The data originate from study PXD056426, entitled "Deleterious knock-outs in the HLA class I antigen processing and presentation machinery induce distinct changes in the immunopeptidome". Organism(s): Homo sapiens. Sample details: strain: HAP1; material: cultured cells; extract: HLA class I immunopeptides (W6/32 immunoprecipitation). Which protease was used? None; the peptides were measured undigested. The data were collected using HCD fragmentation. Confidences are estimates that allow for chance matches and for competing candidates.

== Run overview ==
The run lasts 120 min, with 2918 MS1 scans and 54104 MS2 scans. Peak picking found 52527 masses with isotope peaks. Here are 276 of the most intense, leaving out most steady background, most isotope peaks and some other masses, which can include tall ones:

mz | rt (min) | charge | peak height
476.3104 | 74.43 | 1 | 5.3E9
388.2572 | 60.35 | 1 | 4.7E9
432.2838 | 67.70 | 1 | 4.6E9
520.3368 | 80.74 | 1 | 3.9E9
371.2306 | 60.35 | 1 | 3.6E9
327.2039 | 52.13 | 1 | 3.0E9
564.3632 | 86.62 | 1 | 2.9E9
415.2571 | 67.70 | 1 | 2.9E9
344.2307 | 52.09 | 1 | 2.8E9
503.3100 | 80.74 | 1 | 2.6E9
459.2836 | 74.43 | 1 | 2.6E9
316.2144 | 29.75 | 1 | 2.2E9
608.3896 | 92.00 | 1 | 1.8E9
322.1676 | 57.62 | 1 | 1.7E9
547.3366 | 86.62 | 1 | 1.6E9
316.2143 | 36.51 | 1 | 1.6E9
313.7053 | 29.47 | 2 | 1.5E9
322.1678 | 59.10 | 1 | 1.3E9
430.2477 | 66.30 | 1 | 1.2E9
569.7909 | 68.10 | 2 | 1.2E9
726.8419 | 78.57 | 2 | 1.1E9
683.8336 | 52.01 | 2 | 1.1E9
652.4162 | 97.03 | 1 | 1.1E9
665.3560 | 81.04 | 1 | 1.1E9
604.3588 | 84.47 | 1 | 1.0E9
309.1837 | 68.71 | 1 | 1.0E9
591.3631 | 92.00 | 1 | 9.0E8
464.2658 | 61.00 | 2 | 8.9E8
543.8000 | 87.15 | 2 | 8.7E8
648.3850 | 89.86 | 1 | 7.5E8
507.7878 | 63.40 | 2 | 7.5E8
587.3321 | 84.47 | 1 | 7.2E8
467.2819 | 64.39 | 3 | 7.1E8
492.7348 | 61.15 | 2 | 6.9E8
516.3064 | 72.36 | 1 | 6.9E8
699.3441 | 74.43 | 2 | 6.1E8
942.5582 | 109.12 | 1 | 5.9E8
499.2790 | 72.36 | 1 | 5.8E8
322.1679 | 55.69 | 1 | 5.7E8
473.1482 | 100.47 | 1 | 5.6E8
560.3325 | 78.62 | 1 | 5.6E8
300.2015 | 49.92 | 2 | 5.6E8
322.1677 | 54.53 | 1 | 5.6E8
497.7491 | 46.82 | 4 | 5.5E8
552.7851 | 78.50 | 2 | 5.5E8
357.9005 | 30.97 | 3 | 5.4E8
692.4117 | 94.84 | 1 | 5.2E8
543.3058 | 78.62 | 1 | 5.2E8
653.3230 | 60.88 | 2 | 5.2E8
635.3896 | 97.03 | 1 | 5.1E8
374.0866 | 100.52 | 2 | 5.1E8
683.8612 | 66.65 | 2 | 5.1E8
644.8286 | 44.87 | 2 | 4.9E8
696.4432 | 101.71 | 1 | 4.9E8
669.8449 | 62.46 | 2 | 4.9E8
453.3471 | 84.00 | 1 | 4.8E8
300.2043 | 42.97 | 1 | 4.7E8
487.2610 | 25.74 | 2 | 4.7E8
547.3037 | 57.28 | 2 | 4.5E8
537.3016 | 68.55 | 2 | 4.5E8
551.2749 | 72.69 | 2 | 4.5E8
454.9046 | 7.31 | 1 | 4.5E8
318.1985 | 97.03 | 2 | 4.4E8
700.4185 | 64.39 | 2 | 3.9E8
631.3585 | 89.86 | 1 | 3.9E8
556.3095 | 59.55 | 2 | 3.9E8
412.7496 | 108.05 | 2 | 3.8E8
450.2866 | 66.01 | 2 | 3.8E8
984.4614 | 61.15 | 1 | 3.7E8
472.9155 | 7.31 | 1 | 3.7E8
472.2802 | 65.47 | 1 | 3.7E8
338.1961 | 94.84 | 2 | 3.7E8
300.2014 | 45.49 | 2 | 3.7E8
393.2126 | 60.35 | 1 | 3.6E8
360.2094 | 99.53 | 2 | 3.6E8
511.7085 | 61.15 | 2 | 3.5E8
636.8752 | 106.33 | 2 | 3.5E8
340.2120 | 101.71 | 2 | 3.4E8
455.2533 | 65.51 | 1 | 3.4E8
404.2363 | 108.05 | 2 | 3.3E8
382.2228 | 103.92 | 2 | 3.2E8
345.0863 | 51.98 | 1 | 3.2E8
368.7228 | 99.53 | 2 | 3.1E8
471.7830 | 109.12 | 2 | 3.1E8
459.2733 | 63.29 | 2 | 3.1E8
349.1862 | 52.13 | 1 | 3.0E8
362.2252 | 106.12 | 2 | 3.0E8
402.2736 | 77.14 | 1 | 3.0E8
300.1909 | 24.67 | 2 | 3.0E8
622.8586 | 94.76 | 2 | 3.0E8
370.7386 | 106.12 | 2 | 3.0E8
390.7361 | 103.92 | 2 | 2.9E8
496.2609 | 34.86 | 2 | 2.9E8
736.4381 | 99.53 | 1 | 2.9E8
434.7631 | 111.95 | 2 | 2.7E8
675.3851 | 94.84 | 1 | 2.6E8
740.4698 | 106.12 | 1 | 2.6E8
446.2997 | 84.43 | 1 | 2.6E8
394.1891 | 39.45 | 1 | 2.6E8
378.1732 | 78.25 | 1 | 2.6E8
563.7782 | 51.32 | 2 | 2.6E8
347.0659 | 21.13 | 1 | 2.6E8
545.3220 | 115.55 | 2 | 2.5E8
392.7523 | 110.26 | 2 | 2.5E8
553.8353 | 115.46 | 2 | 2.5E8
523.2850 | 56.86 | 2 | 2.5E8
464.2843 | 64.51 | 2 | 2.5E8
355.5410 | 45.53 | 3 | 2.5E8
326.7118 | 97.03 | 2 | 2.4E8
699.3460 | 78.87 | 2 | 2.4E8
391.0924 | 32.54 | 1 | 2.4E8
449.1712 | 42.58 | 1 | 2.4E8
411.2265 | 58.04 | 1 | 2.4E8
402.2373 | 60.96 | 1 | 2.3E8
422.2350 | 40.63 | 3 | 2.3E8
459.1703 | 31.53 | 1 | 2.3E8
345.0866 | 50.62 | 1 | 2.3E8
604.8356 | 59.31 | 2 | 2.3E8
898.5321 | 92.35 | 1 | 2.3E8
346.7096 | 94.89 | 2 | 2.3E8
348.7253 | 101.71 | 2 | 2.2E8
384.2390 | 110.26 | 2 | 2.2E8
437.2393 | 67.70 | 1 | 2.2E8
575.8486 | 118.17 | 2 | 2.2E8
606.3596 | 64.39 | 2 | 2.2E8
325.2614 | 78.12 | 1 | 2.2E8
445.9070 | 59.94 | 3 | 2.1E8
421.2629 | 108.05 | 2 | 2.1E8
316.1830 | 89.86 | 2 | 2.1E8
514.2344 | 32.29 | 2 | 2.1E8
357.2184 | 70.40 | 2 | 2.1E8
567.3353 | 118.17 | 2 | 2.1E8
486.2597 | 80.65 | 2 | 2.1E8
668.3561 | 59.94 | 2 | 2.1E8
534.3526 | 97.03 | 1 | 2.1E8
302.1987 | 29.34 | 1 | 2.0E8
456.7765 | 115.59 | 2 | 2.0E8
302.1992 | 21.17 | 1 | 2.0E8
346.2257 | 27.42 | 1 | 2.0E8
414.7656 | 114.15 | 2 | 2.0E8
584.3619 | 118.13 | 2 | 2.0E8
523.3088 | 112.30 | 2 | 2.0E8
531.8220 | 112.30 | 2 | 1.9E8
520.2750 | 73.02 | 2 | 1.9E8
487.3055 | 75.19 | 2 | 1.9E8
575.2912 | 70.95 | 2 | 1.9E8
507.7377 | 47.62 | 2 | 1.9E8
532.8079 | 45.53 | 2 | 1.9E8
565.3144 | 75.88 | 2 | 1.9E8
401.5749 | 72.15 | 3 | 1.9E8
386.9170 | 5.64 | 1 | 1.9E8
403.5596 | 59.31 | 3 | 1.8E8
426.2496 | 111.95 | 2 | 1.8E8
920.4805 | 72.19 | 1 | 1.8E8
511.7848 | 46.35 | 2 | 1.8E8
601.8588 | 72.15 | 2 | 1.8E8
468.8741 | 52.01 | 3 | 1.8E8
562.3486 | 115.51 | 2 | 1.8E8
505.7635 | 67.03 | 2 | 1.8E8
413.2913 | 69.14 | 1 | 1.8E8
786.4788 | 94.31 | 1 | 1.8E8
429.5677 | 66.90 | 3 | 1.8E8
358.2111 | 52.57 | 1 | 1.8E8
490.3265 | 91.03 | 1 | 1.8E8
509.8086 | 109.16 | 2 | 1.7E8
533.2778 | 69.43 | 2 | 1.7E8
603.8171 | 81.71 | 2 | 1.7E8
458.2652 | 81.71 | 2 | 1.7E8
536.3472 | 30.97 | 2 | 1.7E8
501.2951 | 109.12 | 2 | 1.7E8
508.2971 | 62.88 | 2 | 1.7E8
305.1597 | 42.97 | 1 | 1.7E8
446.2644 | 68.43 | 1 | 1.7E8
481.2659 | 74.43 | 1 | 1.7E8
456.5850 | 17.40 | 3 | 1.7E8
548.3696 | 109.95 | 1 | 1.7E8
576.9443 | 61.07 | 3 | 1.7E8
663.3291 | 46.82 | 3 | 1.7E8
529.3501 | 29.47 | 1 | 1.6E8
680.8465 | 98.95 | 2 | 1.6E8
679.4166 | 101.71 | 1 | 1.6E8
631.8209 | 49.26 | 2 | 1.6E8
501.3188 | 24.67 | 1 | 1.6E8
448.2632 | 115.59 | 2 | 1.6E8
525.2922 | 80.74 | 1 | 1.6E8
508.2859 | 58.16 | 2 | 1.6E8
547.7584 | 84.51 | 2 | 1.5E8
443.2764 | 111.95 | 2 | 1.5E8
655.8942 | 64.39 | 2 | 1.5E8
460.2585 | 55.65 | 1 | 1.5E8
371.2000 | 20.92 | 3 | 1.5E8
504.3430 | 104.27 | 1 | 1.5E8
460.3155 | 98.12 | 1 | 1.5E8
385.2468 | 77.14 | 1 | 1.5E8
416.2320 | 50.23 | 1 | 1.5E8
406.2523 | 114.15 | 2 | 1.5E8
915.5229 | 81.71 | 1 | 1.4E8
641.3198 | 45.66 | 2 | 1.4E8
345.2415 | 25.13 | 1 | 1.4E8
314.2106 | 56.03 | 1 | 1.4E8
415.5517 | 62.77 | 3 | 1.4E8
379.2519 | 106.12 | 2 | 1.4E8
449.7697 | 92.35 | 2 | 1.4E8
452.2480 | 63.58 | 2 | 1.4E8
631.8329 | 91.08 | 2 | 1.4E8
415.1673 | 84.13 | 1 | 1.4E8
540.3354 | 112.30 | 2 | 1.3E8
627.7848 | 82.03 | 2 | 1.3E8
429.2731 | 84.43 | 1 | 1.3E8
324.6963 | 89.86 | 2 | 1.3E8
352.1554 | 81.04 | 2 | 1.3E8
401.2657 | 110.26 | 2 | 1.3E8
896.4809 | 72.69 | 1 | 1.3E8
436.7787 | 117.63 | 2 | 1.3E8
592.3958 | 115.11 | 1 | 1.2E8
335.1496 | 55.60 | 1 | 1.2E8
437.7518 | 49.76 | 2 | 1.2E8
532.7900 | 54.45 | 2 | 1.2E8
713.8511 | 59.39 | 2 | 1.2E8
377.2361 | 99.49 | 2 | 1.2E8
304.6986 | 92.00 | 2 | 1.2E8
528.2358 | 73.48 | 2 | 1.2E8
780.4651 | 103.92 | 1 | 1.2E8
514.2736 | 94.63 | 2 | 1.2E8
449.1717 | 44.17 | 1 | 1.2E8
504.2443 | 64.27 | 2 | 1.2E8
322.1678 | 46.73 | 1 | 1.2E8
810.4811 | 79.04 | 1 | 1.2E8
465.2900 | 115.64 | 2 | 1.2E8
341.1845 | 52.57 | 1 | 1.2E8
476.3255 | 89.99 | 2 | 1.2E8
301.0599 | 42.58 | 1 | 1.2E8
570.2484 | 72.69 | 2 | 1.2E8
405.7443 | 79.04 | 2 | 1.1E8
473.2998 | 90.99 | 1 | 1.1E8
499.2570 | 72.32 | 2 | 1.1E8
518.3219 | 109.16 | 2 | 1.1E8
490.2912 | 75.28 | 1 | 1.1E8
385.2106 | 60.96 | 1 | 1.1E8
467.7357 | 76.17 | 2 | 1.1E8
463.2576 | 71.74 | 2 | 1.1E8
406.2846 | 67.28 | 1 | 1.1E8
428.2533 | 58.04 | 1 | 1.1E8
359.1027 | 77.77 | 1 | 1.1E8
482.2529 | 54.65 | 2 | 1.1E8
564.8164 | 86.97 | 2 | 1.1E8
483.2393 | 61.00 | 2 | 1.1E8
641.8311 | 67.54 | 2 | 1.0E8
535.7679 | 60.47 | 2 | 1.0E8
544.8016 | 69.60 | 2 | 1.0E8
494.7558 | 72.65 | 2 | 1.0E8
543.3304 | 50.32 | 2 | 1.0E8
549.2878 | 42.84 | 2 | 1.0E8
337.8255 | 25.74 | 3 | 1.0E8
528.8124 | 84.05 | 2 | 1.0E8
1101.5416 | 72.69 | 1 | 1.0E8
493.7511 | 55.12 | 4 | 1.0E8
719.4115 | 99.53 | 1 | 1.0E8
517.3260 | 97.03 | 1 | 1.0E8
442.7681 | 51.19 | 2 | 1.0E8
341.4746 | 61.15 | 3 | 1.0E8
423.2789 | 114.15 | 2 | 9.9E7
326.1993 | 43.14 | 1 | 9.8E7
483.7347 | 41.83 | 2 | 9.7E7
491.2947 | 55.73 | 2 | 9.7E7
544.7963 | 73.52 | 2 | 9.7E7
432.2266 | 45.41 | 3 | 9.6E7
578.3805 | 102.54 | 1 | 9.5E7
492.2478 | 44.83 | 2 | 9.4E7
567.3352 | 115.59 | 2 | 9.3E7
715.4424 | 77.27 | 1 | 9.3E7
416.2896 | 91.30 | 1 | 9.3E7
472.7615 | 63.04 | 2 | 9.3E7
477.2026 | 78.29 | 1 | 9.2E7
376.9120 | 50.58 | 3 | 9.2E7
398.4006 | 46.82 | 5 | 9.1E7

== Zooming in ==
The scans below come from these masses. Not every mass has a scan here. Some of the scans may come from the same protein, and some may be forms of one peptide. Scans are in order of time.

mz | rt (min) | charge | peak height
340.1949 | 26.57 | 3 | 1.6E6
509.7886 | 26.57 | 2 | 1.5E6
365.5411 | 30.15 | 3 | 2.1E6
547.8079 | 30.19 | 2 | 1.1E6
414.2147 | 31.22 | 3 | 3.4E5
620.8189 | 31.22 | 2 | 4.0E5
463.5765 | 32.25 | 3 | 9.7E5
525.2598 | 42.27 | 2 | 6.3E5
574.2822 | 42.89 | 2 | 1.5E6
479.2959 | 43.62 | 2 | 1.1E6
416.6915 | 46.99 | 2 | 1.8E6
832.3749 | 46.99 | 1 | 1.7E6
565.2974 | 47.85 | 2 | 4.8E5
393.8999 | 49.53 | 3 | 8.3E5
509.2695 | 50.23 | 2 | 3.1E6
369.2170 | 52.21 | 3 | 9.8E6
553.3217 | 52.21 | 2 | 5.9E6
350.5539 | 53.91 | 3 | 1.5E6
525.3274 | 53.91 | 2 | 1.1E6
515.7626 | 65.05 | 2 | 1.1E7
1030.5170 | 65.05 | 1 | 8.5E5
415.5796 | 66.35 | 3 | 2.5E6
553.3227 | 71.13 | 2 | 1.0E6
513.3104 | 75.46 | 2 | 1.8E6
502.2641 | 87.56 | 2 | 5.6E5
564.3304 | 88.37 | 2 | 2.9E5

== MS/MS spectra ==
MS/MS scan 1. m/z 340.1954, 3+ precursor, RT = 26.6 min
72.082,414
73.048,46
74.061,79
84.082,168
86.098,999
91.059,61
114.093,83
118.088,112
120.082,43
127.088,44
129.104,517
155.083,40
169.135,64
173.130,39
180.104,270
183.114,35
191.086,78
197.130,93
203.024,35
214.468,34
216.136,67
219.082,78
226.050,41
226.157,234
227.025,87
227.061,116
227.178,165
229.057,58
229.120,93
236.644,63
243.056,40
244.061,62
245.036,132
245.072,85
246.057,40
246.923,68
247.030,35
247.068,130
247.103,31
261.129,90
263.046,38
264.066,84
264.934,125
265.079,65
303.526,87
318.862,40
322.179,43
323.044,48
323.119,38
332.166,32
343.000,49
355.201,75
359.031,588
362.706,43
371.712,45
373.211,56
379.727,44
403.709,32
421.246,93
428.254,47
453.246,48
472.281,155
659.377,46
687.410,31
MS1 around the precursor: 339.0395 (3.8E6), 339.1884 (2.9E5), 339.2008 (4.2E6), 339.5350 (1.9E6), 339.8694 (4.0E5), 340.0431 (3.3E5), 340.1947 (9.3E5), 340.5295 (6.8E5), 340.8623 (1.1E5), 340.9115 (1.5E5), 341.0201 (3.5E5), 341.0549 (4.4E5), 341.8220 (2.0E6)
Fragment annotation: y1 (118.09), y4 (472.28), y4²⁺ (236.64), y6 (687.41), y7²⁺ (379.73), y8²⁺ (453.25), b2 (261.13), b3 (332.17), y2-H2O (229.12), y8-CH4SO²⁺ (421.25), b2-CH4SO (197.13), b4-CH4SO (355.20), precursor-CH4SO³⁺ (318.86), Imm-V (72.08), Imm-K-NH3 (84.08), Imm-L/I (86.10)
Suggested sequence: LM[+15.9949]ASKPKEV 99%
Source protein: RecQ-mediated genome instability protein 1 (RMI1, Q9H9A7)

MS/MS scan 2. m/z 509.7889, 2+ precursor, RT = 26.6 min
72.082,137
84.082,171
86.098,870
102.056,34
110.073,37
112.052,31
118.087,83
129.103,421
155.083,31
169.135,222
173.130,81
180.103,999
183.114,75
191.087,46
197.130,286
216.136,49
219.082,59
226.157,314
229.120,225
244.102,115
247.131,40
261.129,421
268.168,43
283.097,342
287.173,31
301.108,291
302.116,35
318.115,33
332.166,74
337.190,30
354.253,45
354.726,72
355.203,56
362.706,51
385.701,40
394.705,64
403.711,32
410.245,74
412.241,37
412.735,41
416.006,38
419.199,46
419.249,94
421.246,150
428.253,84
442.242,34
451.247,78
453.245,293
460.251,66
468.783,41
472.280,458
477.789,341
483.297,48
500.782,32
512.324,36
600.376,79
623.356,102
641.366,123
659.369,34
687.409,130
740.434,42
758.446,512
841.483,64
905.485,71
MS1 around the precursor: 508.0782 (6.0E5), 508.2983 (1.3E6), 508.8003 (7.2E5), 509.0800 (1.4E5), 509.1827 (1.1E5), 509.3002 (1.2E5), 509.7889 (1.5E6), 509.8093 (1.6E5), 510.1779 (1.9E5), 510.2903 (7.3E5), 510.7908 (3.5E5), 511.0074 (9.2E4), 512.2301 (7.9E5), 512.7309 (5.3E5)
The same neutral mass as scan 1, in a different charge state and at about the same time. Shared peaks include that scan's b2, b3, y1, y4, y6 and y8²⁺.
Fragment annotation: y1 (118.09), y2 (247.13), y4 (472.28), y5 (600.38), y6 (687.41), y7 (758.45), y8 (905.49), y8²⁺ (453.25), b2 (261.13), b3 (332.17), b4 (419.20), b8²⁺ (451.25), y2-H2O (229.12), y7-H2O (740.43), y8-CH4SO (841.48), y8-CH4SO²⁺ (421.25), b2-CH4SO (197.13), b3-CH4SO (268.17), b4-CH4SO (355.20), b5-CH4SO (483.30), b8-H2O²⁺ (442.24), precursor-CH4SO²⁺ (477.79), precursor-H2O²⁺ (500.78), ASK internal (287.17), KPK internal (354.25), Imm-V (72.08), Imm-K-NH3 (84.08), Imm-L/I (86.10), Imm-E (102.06)
Suggested sequence: LM[+15.9949]ASKPKEV 99%
Source protein: RecQ-mediated genome instability protein 1 (RMI1, Q9H9A7)

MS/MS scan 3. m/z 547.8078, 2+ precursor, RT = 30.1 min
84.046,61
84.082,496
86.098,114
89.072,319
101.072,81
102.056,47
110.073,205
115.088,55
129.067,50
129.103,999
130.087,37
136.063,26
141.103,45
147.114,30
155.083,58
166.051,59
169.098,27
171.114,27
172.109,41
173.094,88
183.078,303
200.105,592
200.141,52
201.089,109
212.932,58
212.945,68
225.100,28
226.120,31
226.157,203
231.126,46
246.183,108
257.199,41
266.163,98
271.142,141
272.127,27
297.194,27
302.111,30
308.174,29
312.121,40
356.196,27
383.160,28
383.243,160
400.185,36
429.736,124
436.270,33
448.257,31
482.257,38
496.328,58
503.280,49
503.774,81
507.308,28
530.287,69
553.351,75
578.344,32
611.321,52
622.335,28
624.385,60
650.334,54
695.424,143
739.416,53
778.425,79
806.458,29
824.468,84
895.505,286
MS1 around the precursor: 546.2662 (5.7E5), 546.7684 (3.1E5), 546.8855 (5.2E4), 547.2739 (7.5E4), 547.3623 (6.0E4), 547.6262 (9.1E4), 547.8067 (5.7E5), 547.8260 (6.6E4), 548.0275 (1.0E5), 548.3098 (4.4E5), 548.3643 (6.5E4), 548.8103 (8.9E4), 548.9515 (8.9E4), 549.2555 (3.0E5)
Fragment annotation: y2 (246.18), y3 (383.24), y4 (496.33), y5 (553.35), y6 (624.39), y7 (695.42), y8 (824.47), y9 (895.51), y9²⁺ (448.26), b2 (200.11), b3 (271.14), b4 (400.19), y8-H2O (806.46), y10-H2O²⁺ (503.28), y10-NH3²⁺ (503.77), b2-NH3 (183.08), b4-NH3 (383.16), a2 (172.11), AEA internal (272.13), GLH internal (308.17), GLHK internal (436.27), Imm-E-H2O (84.05), Imm-K-NH3 (84.08), Imm-L/I (86.10), Imm-Q (101.07), Imm-E (102.06), Imm-H (110.07)
Suggested sequence: AQAEAAGLHKV 99%
Source protein: DNA topoisomerase 2-beta (TOP2B, Q02880)

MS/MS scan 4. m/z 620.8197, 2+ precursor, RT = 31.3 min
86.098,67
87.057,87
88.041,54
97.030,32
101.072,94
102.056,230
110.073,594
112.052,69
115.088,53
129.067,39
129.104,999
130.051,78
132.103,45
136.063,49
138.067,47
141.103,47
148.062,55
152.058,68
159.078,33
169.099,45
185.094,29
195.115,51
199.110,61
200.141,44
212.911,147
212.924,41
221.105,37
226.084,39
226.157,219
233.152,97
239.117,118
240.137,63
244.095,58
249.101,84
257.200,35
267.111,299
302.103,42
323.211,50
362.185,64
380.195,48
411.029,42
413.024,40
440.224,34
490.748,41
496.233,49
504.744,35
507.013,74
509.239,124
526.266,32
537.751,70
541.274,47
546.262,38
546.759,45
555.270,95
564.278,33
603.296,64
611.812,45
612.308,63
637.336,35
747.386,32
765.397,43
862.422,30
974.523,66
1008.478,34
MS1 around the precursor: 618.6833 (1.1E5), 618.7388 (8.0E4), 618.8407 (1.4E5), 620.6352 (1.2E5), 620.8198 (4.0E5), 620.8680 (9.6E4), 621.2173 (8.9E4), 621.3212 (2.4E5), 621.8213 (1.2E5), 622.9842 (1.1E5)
Fragment annotation: y1 (132.10), y2 (233.15), y8 (974.52), b2 (267.11), b3 (380.20), b4 (509.24), b5 (637.34), b6 (765.40), b7²⁺ (440.22), b8 (1008.48), b8²⁺ (504.74), b9²⁺ (555.27), b2-H2O (249.10), b6-H2O (747.39), b8-NH3²⁺ (496.23), b9-H2O²⁺ (546.26), b9-NH3²⁺ (546.76), a2 (239.12), precursor-H2O²⁺ (611.81), precursor-NH3²⁺ (612.31), Imm-L/I (86.10), Imm-N (87.06), Imm-Q (101.07), Imm-E (102.06), Imm-H (110.07)
Suggested sequence: HELEKQNETL 99%
Source protein: Protein fantom (RPGRIP1L, Q68CZ1)

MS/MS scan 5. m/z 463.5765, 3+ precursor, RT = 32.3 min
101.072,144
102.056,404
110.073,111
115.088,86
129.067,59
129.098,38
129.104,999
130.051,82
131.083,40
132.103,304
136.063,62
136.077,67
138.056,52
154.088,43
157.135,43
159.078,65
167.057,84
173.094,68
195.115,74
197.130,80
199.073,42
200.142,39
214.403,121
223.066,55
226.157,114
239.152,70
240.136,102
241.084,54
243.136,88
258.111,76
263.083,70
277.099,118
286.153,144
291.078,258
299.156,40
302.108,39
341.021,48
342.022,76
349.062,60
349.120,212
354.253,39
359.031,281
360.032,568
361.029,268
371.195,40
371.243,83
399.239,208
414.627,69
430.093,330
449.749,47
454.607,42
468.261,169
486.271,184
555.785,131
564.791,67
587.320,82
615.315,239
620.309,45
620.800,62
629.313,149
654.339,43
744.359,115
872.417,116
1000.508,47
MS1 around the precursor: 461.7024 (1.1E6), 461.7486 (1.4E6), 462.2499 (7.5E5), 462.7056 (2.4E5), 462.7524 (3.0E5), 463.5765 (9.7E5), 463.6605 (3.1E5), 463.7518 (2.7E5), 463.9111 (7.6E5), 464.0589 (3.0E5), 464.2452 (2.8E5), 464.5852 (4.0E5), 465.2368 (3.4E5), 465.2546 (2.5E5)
Fragment annotation: y1 (132.10), b2 (286.15), b3 (399.24), b4 (486.27), b5 (615.32), b6 (744.36), b7 (872.42), b8 (1000.51), b9²⁺ (564.79), b10²⁺ (629.31), y2-H2O (243.14), y3-H2O (371.20), b4-H2O (468.26), b5-H2O²⁺ (299.16), b9-H2O²⁺ (555.79), b10-H2O²⁺ (620.31), b10-NH3²⁺ (620.80), a3 (371.24), a5 (587.32), Imm-Q (101.07), Imm-E (102.06)
Suggested sequence: RELSEEQKQEI 99%
Source protein: Centrin-3 (CETN3, O15182)

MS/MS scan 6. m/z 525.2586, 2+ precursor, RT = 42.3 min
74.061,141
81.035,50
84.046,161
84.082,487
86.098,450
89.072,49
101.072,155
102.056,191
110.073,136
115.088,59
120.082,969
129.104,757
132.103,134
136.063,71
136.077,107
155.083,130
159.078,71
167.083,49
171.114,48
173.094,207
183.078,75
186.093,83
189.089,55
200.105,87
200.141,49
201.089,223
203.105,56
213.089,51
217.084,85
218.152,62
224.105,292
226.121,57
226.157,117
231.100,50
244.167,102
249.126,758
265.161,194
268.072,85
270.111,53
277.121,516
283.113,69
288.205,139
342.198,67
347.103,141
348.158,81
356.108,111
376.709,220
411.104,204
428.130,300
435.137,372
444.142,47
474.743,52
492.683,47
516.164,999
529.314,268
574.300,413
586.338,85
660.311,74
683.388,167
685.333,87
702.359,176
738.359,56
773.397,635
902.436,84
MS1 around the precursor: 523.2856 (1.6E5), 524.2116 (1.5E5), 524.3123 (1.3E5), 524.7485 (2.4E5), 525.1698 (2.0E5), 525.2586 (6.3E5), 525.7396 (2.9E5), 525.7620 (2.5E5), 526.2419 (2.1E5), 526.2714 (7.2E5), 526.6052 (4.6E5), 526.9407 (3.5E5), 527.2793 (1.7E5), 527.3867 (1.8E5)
Fragment annotation: y1 (132.10), y2 (288.21), y5 (574.30), y6 (702.36), y7 (773.40), y8 (902.44), b2 (277.12), b3 (348.16), y6-NH3 (685.33), a2 (249.13), Imm-E-H2O (84.05), Imm-L/I (86.10), Imm-Q (101.07), Imm-E (102.06), Imm-F (120.08)
Suggested sequence: FEAQGNDRL 99%
Source protein: Protein unc-45 homolog A (UNC45A, Q9H3U1)

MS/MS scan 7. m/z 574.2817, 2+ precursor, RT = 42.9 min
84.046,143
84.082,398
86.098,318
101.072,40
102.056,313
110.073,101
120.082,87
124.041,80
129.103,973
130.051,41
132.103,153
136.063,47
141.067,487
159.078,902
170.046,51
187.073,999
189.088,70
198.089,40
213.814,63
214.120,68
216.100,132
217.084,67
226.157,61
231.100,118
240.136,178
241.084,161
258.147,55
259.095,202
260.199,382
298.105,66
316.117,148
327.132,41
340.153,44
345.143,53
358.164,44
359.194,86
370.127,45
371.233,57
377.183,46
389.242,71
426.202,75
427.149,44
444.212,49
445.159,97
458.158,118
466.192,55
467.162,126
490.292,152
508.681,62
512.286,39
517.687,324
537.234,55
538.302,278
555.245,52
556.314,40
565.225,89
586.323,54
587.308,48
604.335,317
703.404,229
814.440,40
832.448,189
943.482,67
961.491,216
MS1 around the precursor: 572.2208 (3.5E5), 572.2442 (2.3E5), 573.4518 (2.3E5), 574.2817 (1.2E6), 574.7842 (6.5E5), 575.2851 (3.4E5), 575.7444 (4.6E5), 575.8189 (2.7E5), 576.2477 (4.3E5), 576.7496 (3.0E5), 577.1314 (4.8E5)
Fragment annotation: y1 (132.10), y2 (260.20), y3 (389.24), y4 (490.29), y5 (604.34), y6 (703.40), y7 (832.45), y8 (961.49), b2 (187.07), b3 (316.12), b4 (445.16), y3-H2O (371.23), y5-H2O (586.32), y5-NH3 (587.31), y7-H2O (814.44), y8-H2O (943.48), b3-H2O (298.11), b4-H2O (427.15), a2 (159.08), NT-H2O internal (198.09), VN internal (214.12), NT internal (216.10), TE internal (231.10), EK-H2O internal (240.14), EE-H2O internal (241.08), EK internal (258.15), EE internal (259.10), NTE-H2O internal (327.13), EEV-H2O internal (340.15), NTE internal (345.14), EEV internal (358.16), TEK internal (359.19), EVNT internal (444.21), Imm-E-H2O (84.05), Imm-K-NH3 (84.08), Imm-L/I (86.10), Imm-E (102.06)
Suggested sequence: GEEEVNTEKL 99%
Source protein: Putative PIP5K1A and PSMD4-like protein (PIPSL, A2A3N6) (or a close relative)

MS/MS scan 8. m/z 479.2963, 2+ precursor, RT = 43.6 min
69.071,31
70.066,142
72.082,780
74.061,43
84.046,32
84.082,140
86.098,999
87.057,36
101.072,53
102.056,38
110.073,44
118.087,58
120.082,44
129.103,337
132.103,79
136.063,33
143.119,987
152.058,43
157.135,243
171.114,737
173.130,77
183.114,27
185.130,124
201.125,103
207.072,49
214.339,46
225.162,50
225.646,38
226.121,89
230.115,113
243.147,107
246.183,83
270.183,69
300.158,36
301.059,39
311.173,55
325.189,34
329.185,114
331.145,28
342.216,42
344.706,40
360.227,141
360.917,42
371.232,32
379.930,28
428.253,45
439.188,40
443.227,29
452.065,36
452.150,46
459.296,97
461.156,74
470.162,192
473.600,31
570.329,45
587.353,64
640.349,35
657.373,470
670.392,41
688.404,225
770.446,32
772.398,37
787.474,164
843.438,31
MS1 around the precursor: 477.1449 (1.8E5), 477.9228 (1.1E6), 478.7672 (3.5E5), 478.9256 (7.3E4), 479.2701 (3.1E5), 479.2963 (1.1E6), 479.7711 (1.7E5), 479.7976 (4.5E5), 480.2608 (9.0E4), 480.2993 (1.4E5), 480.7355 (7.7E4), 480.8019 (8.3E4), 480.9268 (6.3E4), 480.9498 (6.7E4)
Fragment annotation: y1 (118.09), y2 (246.18), y3 (360.23), y4 (459.30), y5 (587.35), y6 (688.40), y6²⁺ (344.71), y7 (787.47), b2 (171.11), b3 (270.18), b4 (371.23), y3-H2O (342.22), y5-NH3 (570.33), y6-H2O (670.39), y7-NH3 (770.45), a2 (143.12), VT-CO internal (173.13), VT-H2O internal (183.11), VT internal (201.13), TQ internal (230.12), NK internal (243.15), VTQ-H2O internal (311.17), VTQ internal (329.19), VVTQ internal (428.25), TQVN internal (443.23), Imm-V (72.08), Imm-T (74.06), Imm-Q-NH3 (84.05), Imm-K-NH3 (84.08), Imm-N (87.06), Imm-Q (101.07)
Suggested sequence: AVVTQVNKV 99%
Source protein: DNA-directed RNA polymerase II subunit RPB7 (POLR2G, P62487)

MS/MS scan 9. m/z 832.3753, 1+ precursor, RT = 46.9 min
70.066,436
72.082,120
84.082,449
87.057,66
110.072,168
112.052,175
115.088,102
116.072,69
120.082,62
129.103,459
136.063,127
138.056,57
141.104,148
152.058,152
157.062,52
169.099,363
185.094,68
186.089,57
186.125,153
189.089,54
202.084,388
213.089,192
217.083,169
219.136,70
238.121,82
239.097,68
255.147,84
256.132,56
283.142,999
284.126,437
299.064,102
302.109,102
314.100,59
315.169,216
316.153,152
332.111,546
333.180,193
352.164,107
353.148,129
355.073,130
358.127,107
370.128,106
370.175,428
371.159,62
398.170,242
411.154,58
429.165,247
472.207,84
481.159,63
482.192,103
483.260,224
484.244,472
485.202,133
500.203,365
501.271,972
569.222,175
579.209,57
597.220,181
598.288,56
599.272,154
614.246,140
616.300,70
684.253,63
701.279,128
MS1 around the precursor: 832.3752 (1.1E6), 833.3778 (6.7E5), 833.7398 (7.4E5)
Fragment annotation: y2 (219.14), y3 (333.18), y5 (501.27), y6 (616.30), b2 (217.08), b3 (332.11), b4 (429.17), b5 (500.20), b6 (614.25), b7 (701.28), y3-H2O (315.17), y5-H2O (483.26), y5-NH3 (484.24), y6-H2O (598.29), y6-NH3 (599.27), b4-H2O (411.15), b5-H2O (482.19), b6-NH3 (597.22), b7-NH3 (684.25), a2 (189.09), a5 (472.21), PAN internal (283.14), DPA internal (284.13), PANS internal (370.18), DPAN internal (398.17), Imm-P (70.07), Imm-N (87.06)
Suggested sequence: SEDPANSL 99%
Source protein: Integral membrane protein 2A (ITM2A, O43736)

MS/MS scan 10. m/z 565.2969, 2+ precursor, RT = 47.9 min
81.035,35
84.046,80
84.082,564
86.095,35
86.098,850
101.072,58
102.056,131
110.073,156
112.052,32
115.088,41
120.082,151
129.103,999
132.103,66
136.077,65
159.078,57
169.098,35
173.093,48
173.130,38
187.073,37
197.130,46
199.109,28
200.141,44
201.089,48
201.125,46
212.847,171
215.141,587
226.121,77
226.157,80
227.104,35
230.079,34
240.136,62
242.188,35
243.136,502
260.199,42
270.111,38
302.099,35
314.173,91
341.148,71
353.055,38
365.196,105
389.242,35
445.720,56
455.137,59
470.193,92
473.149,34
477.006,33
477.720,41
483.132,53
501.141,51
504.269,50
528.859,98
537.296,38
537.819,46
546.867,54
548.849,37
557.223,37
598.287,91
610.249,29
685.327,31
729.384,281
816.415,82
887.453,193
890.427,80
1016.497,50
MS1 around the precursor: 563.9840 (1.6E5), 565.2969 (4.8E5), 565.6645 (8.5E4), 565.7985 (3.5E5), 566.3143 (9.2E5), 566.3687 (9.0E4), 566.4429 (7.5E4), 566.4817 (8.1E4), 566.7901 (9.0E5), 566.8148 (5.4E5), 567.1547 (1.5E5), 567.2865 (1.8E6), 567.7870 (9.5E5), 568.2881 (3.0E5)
Fragment annotation: y1 (132.10), y2 (260.20), y3 (389.24), y4 (504.27), y6 (729.38), y6²⁺ (365.20), y7 (816.42), y8 (887.45), y9 (1016.50), b2 (243.14), b3 (314.17), y2-H2O (242.19), a2 (215.14), PQD internal (341.15), PQDE internal (470.19), PQDEK internal (598.29), Imm-E-H2O (84.05), Imm-K-NH3 (84.08), Imm-L/I (86.10), Imm-Q (101.07), Imm-E (102.06)
Suggested sequence: LEASPQDEKL 99%
Source protein: Tau-tubulin kinase 2 (TTBK2, Q6IQ55)

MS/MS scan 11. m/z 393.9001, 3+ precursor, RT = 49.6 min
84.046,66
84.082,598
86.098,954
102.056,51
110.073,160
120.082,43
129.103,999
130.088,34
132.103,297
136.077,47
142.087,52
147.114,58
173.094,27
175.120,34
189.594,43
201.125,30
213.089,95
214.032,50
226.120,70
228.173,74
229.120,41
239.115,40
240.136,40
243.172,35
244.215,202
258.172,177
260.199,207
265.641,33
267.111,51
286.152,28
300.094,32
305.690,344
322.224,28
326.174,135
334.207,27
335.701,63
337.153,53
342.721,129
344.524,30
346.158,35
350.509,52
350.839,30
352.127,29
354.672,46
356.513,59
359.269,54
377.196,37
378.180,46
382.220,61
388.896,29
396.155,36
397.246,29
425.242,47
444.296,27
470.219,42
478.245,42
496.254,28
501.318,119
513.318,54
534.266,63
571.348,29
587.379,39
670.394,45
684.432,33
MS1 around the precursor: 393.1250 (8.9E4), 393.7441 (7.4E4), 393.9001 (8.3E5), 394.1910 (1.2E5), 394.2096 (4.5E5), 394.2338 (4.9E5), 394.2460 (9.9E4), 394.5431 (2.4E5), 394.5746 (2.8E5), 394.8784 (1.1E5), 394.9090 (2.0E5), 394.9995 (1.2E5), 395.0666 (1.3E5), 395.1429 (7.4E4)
Fragment annotation: y1 (132.10), y2 (260.20), y3 (359.27), y5 (587.38), y6 (684.43), y6²⁺ (342.72), b4 (496.25), b6²⁺ (354.67), y2-NH3 (243.17), y6-NH3²⁺ (334.21), b2-H2O (240.14), b3-H2O (377.20), b3-NH3 (378.18), b3-NH3²⁺ (189.59), b4-H2O (478.25), b6-NH3²⁺ (346.16), PDI internal (326.17), PDIV internal (425.24), Imm-E-H2O (84.05), Imm-K-NH3 (84.08), Imm-L/I (86.10), Imm-E (102.06), Imm-H (110.07)
Suggested sequence: KEHTPDIVKL 99%
Source protein: Rabenosyn-5 (RBSN, Q9H1K0)

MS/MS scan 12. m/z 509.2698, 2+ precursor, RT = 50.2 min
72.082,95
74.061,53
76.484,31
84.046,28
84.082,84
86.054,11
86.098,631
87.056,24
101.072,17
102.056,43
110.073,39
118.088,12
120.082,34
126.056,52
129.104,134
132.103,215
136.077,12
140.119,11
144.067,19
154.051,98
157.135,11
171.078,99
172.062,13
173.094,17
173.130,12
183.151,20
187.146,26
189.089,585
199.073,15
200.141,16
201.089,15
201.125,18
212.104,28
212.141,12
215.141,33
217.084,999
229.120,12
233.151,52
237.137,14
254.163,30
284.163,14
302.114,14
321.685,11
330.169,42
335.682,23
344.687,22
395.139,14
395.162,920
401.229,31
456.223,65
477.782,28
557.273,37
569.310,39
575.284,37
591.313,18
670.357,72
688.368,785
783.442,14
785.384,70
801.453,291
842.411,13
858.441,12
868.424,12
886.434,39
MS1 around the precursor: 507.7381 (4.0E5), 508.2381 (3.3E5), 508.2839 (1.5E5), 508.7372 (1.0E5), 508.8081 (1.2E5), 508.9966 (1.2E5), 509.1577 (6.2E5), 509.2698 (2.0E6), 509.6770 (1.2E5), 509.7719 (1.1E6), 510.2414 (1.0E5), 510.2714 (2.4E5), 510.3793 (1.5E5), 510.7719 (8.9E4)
Fragment annotation: y1 (132.10), y2 (233.15), y5 (591.31), y6 (688.37), y6²⁺ (344.69), y7 (801.45), y7²⁺ (401.23), b2 (217.08), b3 (330.17), b6 (670.36), b6²⁺ (335.68), b7 (785.38), b8 (886.43), y2-H2O (215.14), y7-H2O (783.44), b2-H2O (199.07), b8-H2O (868.42), a2 (189.09), a8 (858.44), PR internal (254.16), PRSD internal (456.22), PRSDT internal (557.27), Imm-T (74.06), Imm-E-H2O (84.05), Imm-L/I (86.10), Imm-E (102.06)
Suggested sequence: SELPRSDTL 99%
Source protein: Rho GTPase-activating protein 32 (ARHGAP32, A7KAX9)

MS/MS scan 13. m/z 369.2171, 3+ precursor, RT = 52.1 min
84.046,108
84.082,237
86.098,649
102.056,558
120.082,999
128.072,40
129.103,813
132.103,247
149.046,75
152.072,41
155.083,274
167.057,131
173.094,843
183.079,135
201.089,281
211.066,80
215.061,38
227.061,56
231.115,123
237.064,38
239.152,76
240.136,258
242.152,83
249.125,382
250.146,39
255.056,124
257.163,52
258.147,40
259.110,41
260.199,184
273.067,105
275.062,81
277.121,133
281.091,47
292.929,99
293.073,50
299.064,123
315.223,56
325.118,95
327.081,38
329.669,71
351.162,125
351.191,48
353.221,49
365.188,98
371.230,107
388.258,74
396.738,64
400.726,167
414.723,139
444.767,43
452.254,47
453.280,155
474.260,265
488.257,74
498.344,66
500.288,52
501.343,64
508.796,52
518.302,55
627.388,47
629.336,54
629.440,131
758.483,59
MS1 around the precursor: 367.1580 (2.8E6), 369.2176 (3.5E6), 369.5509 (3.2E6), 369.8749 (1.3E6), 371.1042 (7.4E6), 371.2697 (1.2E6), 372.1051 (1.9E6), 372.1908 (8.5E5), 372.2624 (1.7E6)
Fragment annotation: y1 (132.10), y2 (260.20), y3 (388.26), y4 (501.34), y5 (629.44), y5²⁺ (315.22), y6 (758.48), y7²⁺ (453.28), b2 (201.09), y3-NH3 (371.23), y7-NH3²⁺ (444.77), y8-H2O²⁺ (508.80), b2-H2O (183.08), b7-H2O²⁺ (414.72), a2 (173.09), EK-H2O internal (240.14), IQ internal (242.15), EF-CO internal (249.13), QK internal (257.16), EK internal (258.15), EF-H2O internal (259.11), EF internal (277.12), KIQK internal (498.34), FEKI internal (518.30), Imm-E-H2O (84.05), Imm-K-NH3 (84.08), Imm-L/I (86.10), Imm-E (102.06), Imm-F (120.08)
Suggested sequence: AEFEKIQKL 99%
Source protein: Protein mono-ADP-ribosyltransferase PARP16 (PARP16, Q8N5Y8)

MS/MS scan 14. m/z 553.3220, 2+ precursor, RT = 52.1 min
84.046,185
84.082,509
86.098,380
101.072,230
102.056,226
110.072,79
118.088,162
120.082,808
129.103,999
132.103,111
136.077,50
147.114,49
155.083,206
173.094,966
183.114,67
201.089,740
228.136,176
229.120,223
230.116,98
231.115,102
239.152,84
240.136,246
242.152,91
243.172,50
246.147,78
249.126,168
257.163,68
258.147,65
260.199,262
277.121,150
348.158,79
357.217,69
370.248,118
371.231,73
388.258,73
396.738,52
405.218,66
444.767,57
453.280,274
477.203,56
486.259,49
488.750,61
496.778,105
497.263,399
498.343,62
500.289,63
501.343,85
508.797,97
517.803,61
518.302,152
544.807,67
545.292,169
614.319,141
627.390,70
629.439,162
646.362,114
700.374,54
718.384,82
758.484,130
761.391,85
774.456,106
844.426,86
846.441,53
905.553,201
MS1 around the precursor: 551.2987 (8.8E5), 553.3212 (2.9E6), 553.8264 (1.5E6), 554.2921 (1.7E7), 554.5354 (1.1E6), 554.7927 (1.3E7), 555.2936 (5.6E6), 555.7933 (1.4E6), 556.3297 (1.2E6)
Same neutral mass as scan 13, in a different charge state and at about the same time. The peaks in common include that scan's b2, y1, y2, y3, y4, y5, y6 and y7²⁺.
Fragment annotation: y1 (132.10), y2 (260.20), y3 (388.26), y4 (501.34), y5 (629.44), y6 (758.48), y7 (905.55), y7²⁺ (453.28), y8²⁺ (517.80), b2 (201.09), b3 (348.16), b4 (477.20), b6 (718.38), b7 (846.44), y2-NH3 (243.17), y3-H2O (370.25), y3-NH3 (371.23), y7-NH3²⁺ (444.77), y8-H2O²⁺ (508.80), b6-H2O (700.37), a2 (173.09), precursor-NH3²⁺ (544.81), EK-H2O internal (240.14), IQ internal (242.15), EF-CO internal (249.13), QK internal (257.16), EK internal (258.15), EF internal (277.12), FEK internal (405.22), KIQK internal (498.34), FEKI internal (518.30), Imm-E-H2O (84.05), Imm-K-NH3 (84.08), Imm-L/I (86.10), Imm-Q (101.07), Imm-E (102.06), Imm-F (120.08)
Suggested sequence: AEFEKIQKL 99%
Source protein: Protein mono-ADP-ribosyltransferase PARP16 (PARP16, Q8N5Y8)

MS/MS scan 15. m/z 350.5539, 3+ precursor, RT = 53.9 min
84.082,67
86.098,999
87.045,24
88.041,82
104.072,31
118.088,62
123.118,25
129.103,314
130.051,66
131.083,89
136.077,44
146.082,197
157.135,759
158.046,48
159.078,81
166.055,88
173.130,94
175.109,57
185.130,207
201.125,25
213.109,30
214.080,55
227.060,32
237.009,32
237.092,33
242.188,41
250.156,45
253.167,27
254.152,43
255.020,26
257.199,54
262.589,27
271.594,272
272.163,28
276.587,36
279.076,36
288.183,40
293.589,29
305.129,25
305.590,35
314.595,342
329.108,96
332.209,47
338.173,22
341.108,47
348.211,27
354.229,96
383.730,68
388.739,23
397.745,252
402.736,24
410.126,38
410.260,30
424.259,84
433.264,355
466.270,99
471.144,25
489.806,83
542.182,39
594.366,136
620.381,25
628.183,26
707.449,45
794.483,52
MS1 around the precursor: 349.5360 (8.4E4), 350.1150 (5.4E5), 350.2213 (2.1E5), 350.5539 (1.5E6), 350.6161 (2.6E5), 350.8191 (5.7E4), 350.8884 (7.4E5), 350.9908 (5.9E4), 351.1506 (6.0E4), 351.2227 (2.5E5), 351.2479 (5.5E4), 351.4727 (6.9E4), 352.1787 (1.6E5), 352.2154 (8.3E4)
Fragment annotation: y1 (118.09), y2 (175.11), y3 (338.17), y4 (466.27), y5 (594.37), y6 (707.45), y6²⁺ (354.23), y7 (794.48), y7²⁺ (397.75), y8²⁺ (433.26), y9²⁺ (489.81), b2 (185.13), y7-H2O²⁺ (388.74), y8-H2O²⁺ (424.26), a2 (157.14), AS-CO internal (131.08), AS internal (159.08), SL-CO internal (173.13), SL internal (201.13), LK internal (242.19), LAS-H2O internal (254.15), KK internal (257.20), LAS internal (272.16), Imm-K-NH3 (84.08), Imm-L/I (86.10), Imm-Y (136.08)
Suggested sequence: ALASLKKYGV 99%
Source protein: Serine palmitoyltransferase 1 (SPTLC1, O15269)

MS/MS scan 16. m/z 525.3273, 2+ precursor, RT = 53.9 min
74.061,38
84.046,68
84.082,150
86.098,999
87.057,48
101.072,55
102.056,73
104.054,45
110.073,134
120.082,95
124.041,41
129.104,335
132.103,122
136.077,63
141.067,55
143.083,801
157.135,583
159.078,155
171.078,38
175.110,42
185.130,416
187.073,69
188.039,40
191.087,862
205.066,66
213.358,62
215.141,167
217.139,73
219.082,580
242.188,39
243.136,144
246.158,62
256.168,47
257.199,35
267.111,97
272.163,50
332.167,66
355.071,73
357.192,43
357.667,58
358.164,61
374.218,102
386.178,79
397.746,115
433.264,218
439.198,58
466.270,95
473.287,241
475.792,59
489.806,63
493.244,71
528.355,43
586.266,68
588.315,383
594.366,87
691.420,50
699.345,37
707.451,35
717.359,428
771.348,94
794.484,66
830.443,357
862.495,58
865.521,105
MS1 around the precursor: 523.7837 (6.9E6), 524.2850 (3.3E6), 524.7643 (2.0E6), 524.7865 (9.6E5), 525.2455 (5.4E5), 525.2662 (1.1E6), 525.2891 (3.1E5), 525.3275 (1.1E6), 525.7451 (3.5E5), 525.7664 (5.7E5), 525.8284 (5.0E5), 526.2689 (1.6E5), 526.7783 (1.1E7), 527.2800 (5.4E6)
The same neutral mass as scan 15, at another charge and at about the same time. The peaks in common include scan 15's y2, y4, y5, y6, y7, y7²⁺, y8²⁺ and y9²⁺.
Fragment annotation: y2 (175.11), y4 (466.27), y5 (594.37), y6 (707.45), y7 (794.48), y7²⁺ (397.75), y8 (865.52), y8²⁺ (433.26), y9²⁺ (489.81), b2 (185.13), b3 (256.17), a2 (157.14), LAS internal (272.16), Imm-K-NH3 (84.08), Imm-L/I (86.10), Imm-Y (136.08)
Suggested sequence: ALASLKKYGV 99%
Source protein: Serine palmitoyltransferase 1 (SPTLC1, O15269)

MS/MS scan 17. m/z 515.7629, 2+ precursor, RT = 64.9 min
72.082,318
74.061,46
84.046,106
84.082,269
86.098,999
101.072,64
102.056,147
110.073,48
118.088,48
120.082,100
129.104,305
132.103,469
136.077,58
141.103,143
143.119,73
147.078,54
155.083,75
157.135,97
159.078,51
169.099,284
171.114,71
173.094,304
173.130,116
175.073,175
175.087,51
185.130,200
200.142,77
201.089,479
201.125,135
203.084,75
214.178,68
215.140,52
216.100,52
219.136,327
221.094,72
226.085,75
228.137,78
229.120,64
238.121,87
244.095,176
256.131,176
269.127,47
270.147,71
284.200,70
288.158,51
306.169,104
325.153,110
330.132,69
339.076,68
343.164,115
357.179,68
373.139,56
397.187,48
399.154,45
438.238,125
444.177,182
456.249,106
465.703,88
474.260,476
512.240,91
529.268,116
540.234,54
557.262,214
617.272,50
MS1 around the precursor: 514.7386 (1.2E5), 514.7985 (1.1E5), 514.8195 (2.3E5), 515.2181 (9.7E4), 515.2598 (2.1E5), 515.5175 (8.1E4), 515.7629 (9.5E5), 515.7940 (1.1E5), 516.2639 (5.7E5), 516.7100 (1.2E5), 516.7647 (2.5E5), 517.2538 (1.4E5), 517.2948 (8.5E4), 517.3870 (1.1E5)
Fragment annotation: y1 (132.10), y2 (219.14), y3 (306.17), y5 (474.26), b2 (201.09), b3 (330.13), b4 (444.18), b5 (557.26), y2-H2O (201.13), y3-H2O (288.16), y5-H2O (456.25), b5-NH3 (540.23), a2 (173.09), a5 (529.27), PA-CO internal (141.10), SS-CO internal (147.08), AS internal (159.08), PA internal (169.10), SS internal (175.07), NI-CO internal (200.14), EN-CO internal (216.10), EN-H2O internal (226.09), NI internal (228.14), PAS-H2O internal (238.12), EN internal (244.10), PAS internal (256.13), PASS internal (343.16), ENI internal (357.18), EEN internal (373.14), Imm-E-H2O (84.05), Imm-L/I (86.10), Imm-E (102.06)
Suggested sequence: AEENIPASSL 99%
Source protein: Integrator complex subunit 6 (INTS6, Q9UL03)

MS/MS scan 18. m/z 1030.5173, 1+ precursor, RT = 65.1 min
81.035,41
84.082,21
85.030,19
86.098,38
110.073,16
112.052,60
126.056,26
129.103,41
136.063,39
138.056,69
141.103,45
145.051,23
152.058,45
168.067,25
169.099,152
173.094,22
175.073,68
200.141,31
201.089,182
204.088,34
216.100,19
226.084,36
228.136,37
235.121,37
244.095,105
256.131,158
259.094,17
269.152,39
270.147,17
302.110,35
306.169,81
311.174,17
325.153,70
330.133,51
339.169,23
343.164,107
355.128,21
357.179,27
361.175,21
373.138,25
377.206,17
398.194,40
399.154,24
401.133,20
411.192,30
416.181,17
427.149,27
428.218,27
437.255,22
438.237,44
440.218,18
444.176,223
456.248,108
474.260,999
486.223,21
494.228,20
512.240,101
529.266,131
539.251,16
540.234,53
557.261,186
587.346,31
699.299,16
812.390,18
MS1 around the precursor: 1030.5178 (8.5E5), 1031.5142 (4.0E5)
Same neutral mass as scan 17, in a different charge state and at about the same time. Recurring here: that scan's b2, b3, b4, b5, y3 and y5.
Fragment annotation: y3 (306.17), y4 (377.21), y5 (474.26), y6 (587.35), b2 (201.09), b3 (330.13), b4 (444.18), b5 (557.26), b8 (812.39), y5-H2O (456.25), b5-H2O (539.25), b5-NH3 (540.23), a2 (173.09), a4 (416.18), a5 (529.27), PA-CO internal (141.10), PA internal (169.10), SS internal (175.07), NI-CO internal (200.14), EN-CO internal (216.10), EN-H2O internal (226.08), NI internal (228.14), EN internal (244.10), PAS internal (256.13), EE internal (259.09), ENI-H2O internal (339.17), PASS internal (343.16), EEN-H2O internal (355.13), ENI internal (357.18), EEN internal (373.14), EENI internal (486.22), Imm-L/I (86.10)
Suggested sequence: AEENIPASSL 99%
Source protein: Integrator complex subunit 6 (INTS6, Q9UL03)

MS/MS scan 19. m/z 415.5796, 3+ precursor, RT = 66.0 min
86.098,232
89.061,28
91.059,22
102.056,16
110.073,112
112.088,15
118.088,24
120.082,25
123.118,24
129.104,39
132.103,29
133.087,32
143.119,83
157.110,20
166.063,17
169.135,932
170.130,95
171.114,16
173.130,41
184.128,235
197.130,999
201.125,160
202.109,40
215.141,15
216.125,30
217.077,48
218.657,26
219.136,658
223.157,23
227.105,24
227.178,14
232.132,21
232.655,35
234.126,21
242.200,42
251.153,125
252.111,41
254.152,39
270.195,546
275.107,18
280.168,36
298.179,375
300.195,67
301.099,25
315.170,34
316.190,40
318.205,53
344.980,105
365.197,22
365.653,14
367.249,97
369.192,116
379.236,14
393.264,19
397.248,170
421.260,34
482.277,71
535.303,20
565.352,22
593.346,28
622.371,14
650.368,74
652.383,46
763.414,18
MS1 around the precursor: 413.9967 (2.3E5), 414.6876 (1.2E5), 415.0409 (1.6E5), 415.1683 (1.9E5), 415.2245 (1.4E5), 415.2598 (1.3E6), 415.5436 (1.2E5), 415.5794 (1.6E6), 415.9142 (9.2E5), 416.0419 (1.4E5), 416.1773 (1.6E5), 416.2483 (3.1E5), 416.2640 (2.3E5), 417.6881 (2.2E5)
Fragment annotation: y1 (118.09), y2 (232.13), y3 (369.19), y4 (482.28), y6 (652.38), b2 (270.20), b3 (367.25), b3²⁺ (184.13), b4²⁺ (232.66), b5 (593.35), b6 (650.37), y7-H2O (763.41), a2 (242.20), a5 (565.35), a6 (622.37), LHN internal (365.20), GILH internal (421.26), Imm-L/I (86.10), Imm-E (102.06), Imm-H (110.07), Imm-R-NH3 (112.09)
Suggested sequence: RLPPEGILHNV 99%
Source protein: Intermembrane lipid transfer protein VPS13D (VPS13D, Q5THJ4)

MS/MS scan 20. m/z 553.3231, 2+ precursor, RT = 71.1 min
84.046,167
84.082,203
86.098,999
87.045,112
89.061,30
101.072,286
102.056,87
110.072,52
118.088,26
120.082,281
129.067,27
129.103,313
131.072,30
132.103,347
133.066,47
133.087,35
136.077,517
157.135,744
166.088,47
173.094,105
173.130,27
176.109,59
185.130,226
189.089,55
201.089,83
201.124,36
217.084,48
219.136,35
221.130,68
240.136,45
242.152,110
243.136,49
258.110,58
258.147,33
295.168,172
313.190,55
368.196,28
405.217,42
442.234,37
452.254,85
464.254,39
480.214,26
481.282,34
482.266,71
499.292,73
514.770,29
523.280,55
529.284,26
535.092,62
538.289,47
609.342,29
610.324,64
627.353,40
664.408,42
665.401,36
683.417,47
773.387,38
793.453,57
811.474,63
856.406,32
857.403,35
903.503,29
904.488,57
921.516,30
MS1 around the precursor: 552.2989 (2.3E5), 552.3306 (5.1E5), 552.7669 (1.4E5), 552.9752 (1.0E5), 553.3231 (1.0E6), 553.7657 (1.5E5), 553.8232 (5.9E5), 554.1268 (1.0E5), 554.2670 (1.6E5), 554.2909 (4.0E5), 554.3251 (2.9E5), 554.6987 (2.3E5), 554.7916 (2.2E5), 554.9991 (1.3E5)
Fragment annotation: y1 (132.10), y2 (295.17), y5 (664.41), y6 (793.45), y7 (921.52), b2 (185.13), b3 (313.19), b4 (442.23), b6 (683.42), b7 (811.47), y3-H2O (405.22), y7-H2O (903.50), y7-NH3 (904.49), y7-H2O²⁺ (452.25), b6-H2O (665.40), a2 (157.14), EK-H2O internal (240.14), LQ internal (242.15), QE internal (258.11), EK internal (258.15), LQEK internal (499.29), Imm-E-H2O (84.05), Imm-K-NH3 (84.08), Imm-L/I (86.10), Imm-Q (101.07), Imm-E (102.06), Imm-Y (136.08)
Suggested sequence: ALQEKLQYL 99%
Source protein: EVI5-like protein (EVI5L, Q96CN4)

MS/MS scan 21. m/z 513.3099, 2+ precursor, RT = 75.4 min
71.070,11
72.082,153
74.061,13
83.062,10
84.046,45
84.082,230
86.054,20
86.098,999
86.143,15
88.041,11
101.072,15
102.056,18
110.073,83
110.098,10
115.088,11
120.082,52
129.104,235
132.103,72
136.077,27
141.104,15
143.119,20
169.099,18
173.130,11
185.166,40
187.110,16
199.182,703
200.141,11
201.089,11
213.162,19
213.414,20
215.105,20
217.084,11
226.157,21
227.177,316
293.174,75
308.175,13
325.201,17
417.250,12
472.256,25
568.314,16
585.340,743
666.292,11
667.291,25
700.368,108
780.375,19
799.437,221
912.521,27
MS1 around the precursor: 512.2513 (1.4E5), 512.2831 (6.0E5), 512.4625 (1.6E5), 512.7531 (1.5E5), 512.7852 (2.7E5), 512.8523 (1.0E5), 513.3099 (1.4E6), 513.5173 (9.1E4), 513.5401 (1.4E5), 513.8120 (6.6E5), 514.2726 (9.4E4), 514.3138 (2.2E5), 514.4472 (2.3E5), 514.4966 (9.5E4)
Fragment annotation: y1 (132.10), y3 (417.25), y5 (585.34), y5²⁺ (293.17), y6 (700.37), y7 (799.44), y8 (912.52), b2 (227.18), y5-NH3 (568.31), a2 (199.18), PA-CO internal (141.10), PA internal (169.10), IV-CO internal (185.17), VD-CO internal (187.11), IV internal (213.16), VD internal (215.11), PAR internal (325.20), Imm-V (72.08), Imm-E-H2O (84.05), Imm-L/I (86.10), Imm-D (88.04), Imm-E (102.06)
Suggested sequence: IIVDPAREL 99%
Source protein: Protein unc-45 homolog A (UNC45A, Q9H3U1)

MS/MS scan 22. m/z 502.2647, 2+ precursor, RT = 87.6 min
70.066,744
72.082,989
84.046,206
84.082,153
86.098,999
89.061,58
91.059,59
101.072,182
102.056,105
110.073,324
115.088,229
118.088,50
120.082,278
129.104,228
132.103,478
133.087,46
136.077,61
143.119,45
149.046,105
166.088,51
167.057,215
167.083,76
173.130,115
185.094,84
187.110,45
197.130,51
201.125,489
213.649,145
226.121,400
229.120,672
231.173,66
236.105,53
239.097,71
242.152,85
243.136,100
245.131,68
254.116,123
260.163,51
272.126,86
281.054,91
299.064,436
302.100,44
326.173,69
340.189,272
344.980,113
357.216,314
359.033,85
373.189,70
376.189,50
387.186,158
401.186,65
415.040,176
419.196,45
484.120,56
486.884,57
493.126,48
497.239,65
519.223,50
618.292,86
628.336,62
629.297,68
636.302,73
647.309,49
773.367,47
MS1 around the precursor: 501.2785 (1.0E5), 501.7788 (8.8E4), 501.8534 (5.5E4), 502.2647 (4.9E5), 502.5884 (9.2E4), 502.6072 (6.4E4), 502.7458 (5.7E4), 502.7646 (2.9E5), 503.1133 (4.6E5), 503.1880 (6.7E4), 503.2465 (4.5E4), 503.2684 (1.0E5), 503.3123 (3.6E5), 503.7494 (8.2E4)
Fragment annotation: y1 (132.10), y2 (260.16), y3 (357.22), y6 (628.34), b2 (229.12), b3 (376.19), b6 (647.31), y2-H2O (242.15), y2-NH3 (243.14), y3-NH3 (340.19), b6-H2O (629.30), a2 (201.13), PS-H2O internal (167.08), PS internal (185.09), PQ internal (226.12), FP internal (245.13), PSS-H2O internal (254.12), PSS internal (272.13), FPSS internal (419.20), PSSPQ internal (497.24), Imm-P (70.07), Imm-V (72.08), Imm-E-H2O (84.05), Imm-L/I (86.10), Imm-Q (101.07), Imm-E (102.06), Imm-F (120.08)
Suggested sequence: VEFPSSPQL 99%
Source protein: LIM and calponin homology domains-containing protein 1 (LIMCH1, Q9UPQ0)

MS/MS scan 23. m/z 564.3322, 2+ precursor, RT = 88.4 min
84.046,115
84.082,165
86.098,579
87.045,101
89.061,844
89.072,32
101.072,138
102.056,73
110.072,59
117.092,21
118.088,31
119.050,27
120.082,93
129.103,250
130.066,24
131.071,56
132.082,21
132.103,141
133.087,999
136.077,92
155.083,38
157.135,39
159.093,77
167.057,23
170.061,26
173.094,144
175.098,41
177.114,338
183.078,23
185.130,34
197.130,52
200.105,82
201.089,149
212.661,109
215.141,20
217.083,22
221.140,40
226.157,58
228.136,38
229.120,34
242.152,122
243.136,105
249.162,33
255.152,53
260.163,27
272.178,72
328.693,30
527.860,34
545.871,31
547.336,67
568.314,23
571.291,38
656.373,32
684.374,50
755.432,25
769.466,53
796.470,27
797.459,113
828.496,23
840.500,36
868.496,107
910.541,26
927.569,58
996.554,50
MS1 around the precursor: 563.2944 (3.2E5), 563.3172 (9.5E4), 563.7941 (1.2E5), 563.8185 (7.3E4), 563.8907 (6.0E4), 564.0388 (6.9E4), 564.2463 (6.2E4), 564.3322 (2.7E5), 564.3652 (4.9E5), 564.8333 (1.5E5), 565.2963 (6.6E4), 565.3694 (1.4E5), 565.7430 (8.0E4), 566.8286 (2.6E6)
Fragment annotation: y1 (132.10), y2 (260.16), y7 (828.50), y8 (927.57), b2 (201.09), b5 (571.29), b6 (684.37), b7 (797.46), b8 (868.50), b9 (996.55), y2-H2O (242.15), y2-NH3 (243.14), y8-NH3 (910.54), b2-H2O (183.08), a2 (173.09), a6 (656.37), a7 (769.47), a8 (840.50), Imm-E-H2O (84.05), Imm-L/I (86.10), Imm-Q (101.07), Imm-E (102.06)
Suggested sequence: AEVDRIIAQL 99%
Source protein: Protein DBF4 homolog B (DBF4B, Q8NFT6)

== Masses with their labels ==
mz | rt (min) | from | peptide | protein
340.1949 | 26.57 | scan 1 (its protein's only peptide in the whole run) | LM[+15.9949]ASKPKEV | RMI1 (rests on one peptide)
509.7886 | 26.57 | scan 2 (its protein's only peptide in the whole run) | LM[+15.9949]ASKPKEV | RMI1 (rests on one peptide)
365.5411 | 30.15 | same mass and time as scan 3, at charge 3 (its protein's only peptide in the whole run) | AQAEAAGLHKV | TOP2B (rests on one peptide)
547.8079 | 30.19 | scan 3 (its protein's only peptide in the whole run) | AQAEAAGLHKV | TOP2B (rests on one peptide)
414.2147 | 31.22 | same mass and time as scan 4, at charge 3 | HELEKQNETL | RPGRIP1L
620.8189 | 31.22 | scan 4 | HELEKQNETL | RPGRIP1L
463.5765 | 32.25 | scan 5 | RELSEEQKQEI | CETN3
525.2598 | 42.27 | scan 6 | FEAQGNDRL | UNC45A
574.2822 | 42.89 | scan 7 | GEEEVNTEKL | PIPSL (or a close relative)
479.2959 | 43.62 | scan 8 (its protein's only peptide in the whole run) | AVVTQVNKV | POLR2G (rests on one peptide)
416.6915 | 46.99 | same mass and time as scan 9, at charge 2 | SEDPANSL | ITM2A
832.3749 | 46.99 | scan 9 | SEDPANSL | ITM2A
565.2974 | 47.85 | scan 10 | LEASPQDEKL | TTBK2
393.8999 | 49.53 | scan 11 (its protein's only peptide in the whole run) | KEHTPDIVKL | RBSN (rests on one peptide)
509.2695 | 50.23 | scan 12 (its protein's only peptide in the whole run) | SELPRSDTL | ARHGAP32 (rests on one peptide)
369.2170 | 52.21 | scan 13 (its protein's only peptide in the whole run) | AEFEKIQKL | PARP16 (rests on one peptide)
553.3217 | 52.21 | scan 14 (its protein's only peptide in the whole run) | AEFEKIQKL | PARP16 (rests on one peptide)
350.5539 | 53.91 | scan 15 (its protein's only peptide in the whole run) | ALASLKKYGV | SPTLC1 (rests on one peptide)
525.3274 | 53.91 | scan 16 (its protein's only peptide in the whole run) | ALASLKKYGV | SPTLC1 (rests on one peptide)
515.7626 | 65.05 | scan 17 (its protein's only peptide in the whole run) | AEENIPASSL | INTS6 (rests on one peptide)
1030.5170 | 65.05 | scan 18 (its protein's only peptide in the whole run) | AEENIPASSL | INTS6 (rests on one peptide)
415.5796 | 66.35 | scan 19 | RLPPEGILHNV | VPS13D
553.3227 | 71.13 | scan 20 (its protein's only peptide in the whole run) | ALQEKLQYL | EVI5L (rests on one peptide)
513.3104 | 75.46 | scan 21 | IIVDPAREL | UNC45A
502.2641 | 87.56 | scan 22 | VEFPSSPQL | LIMCH1
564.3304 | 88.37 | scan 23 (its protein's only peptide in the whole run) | AEVDRIIAQL | DBF4B (rests on one peptide)

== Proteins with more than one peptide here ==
- Scans 6 and 21: 2 peptides of Protein unc-45 homolog A (UNC45A, Q9H3U1). These scans cover residues 283-291 and 812-820 of its 944 residues.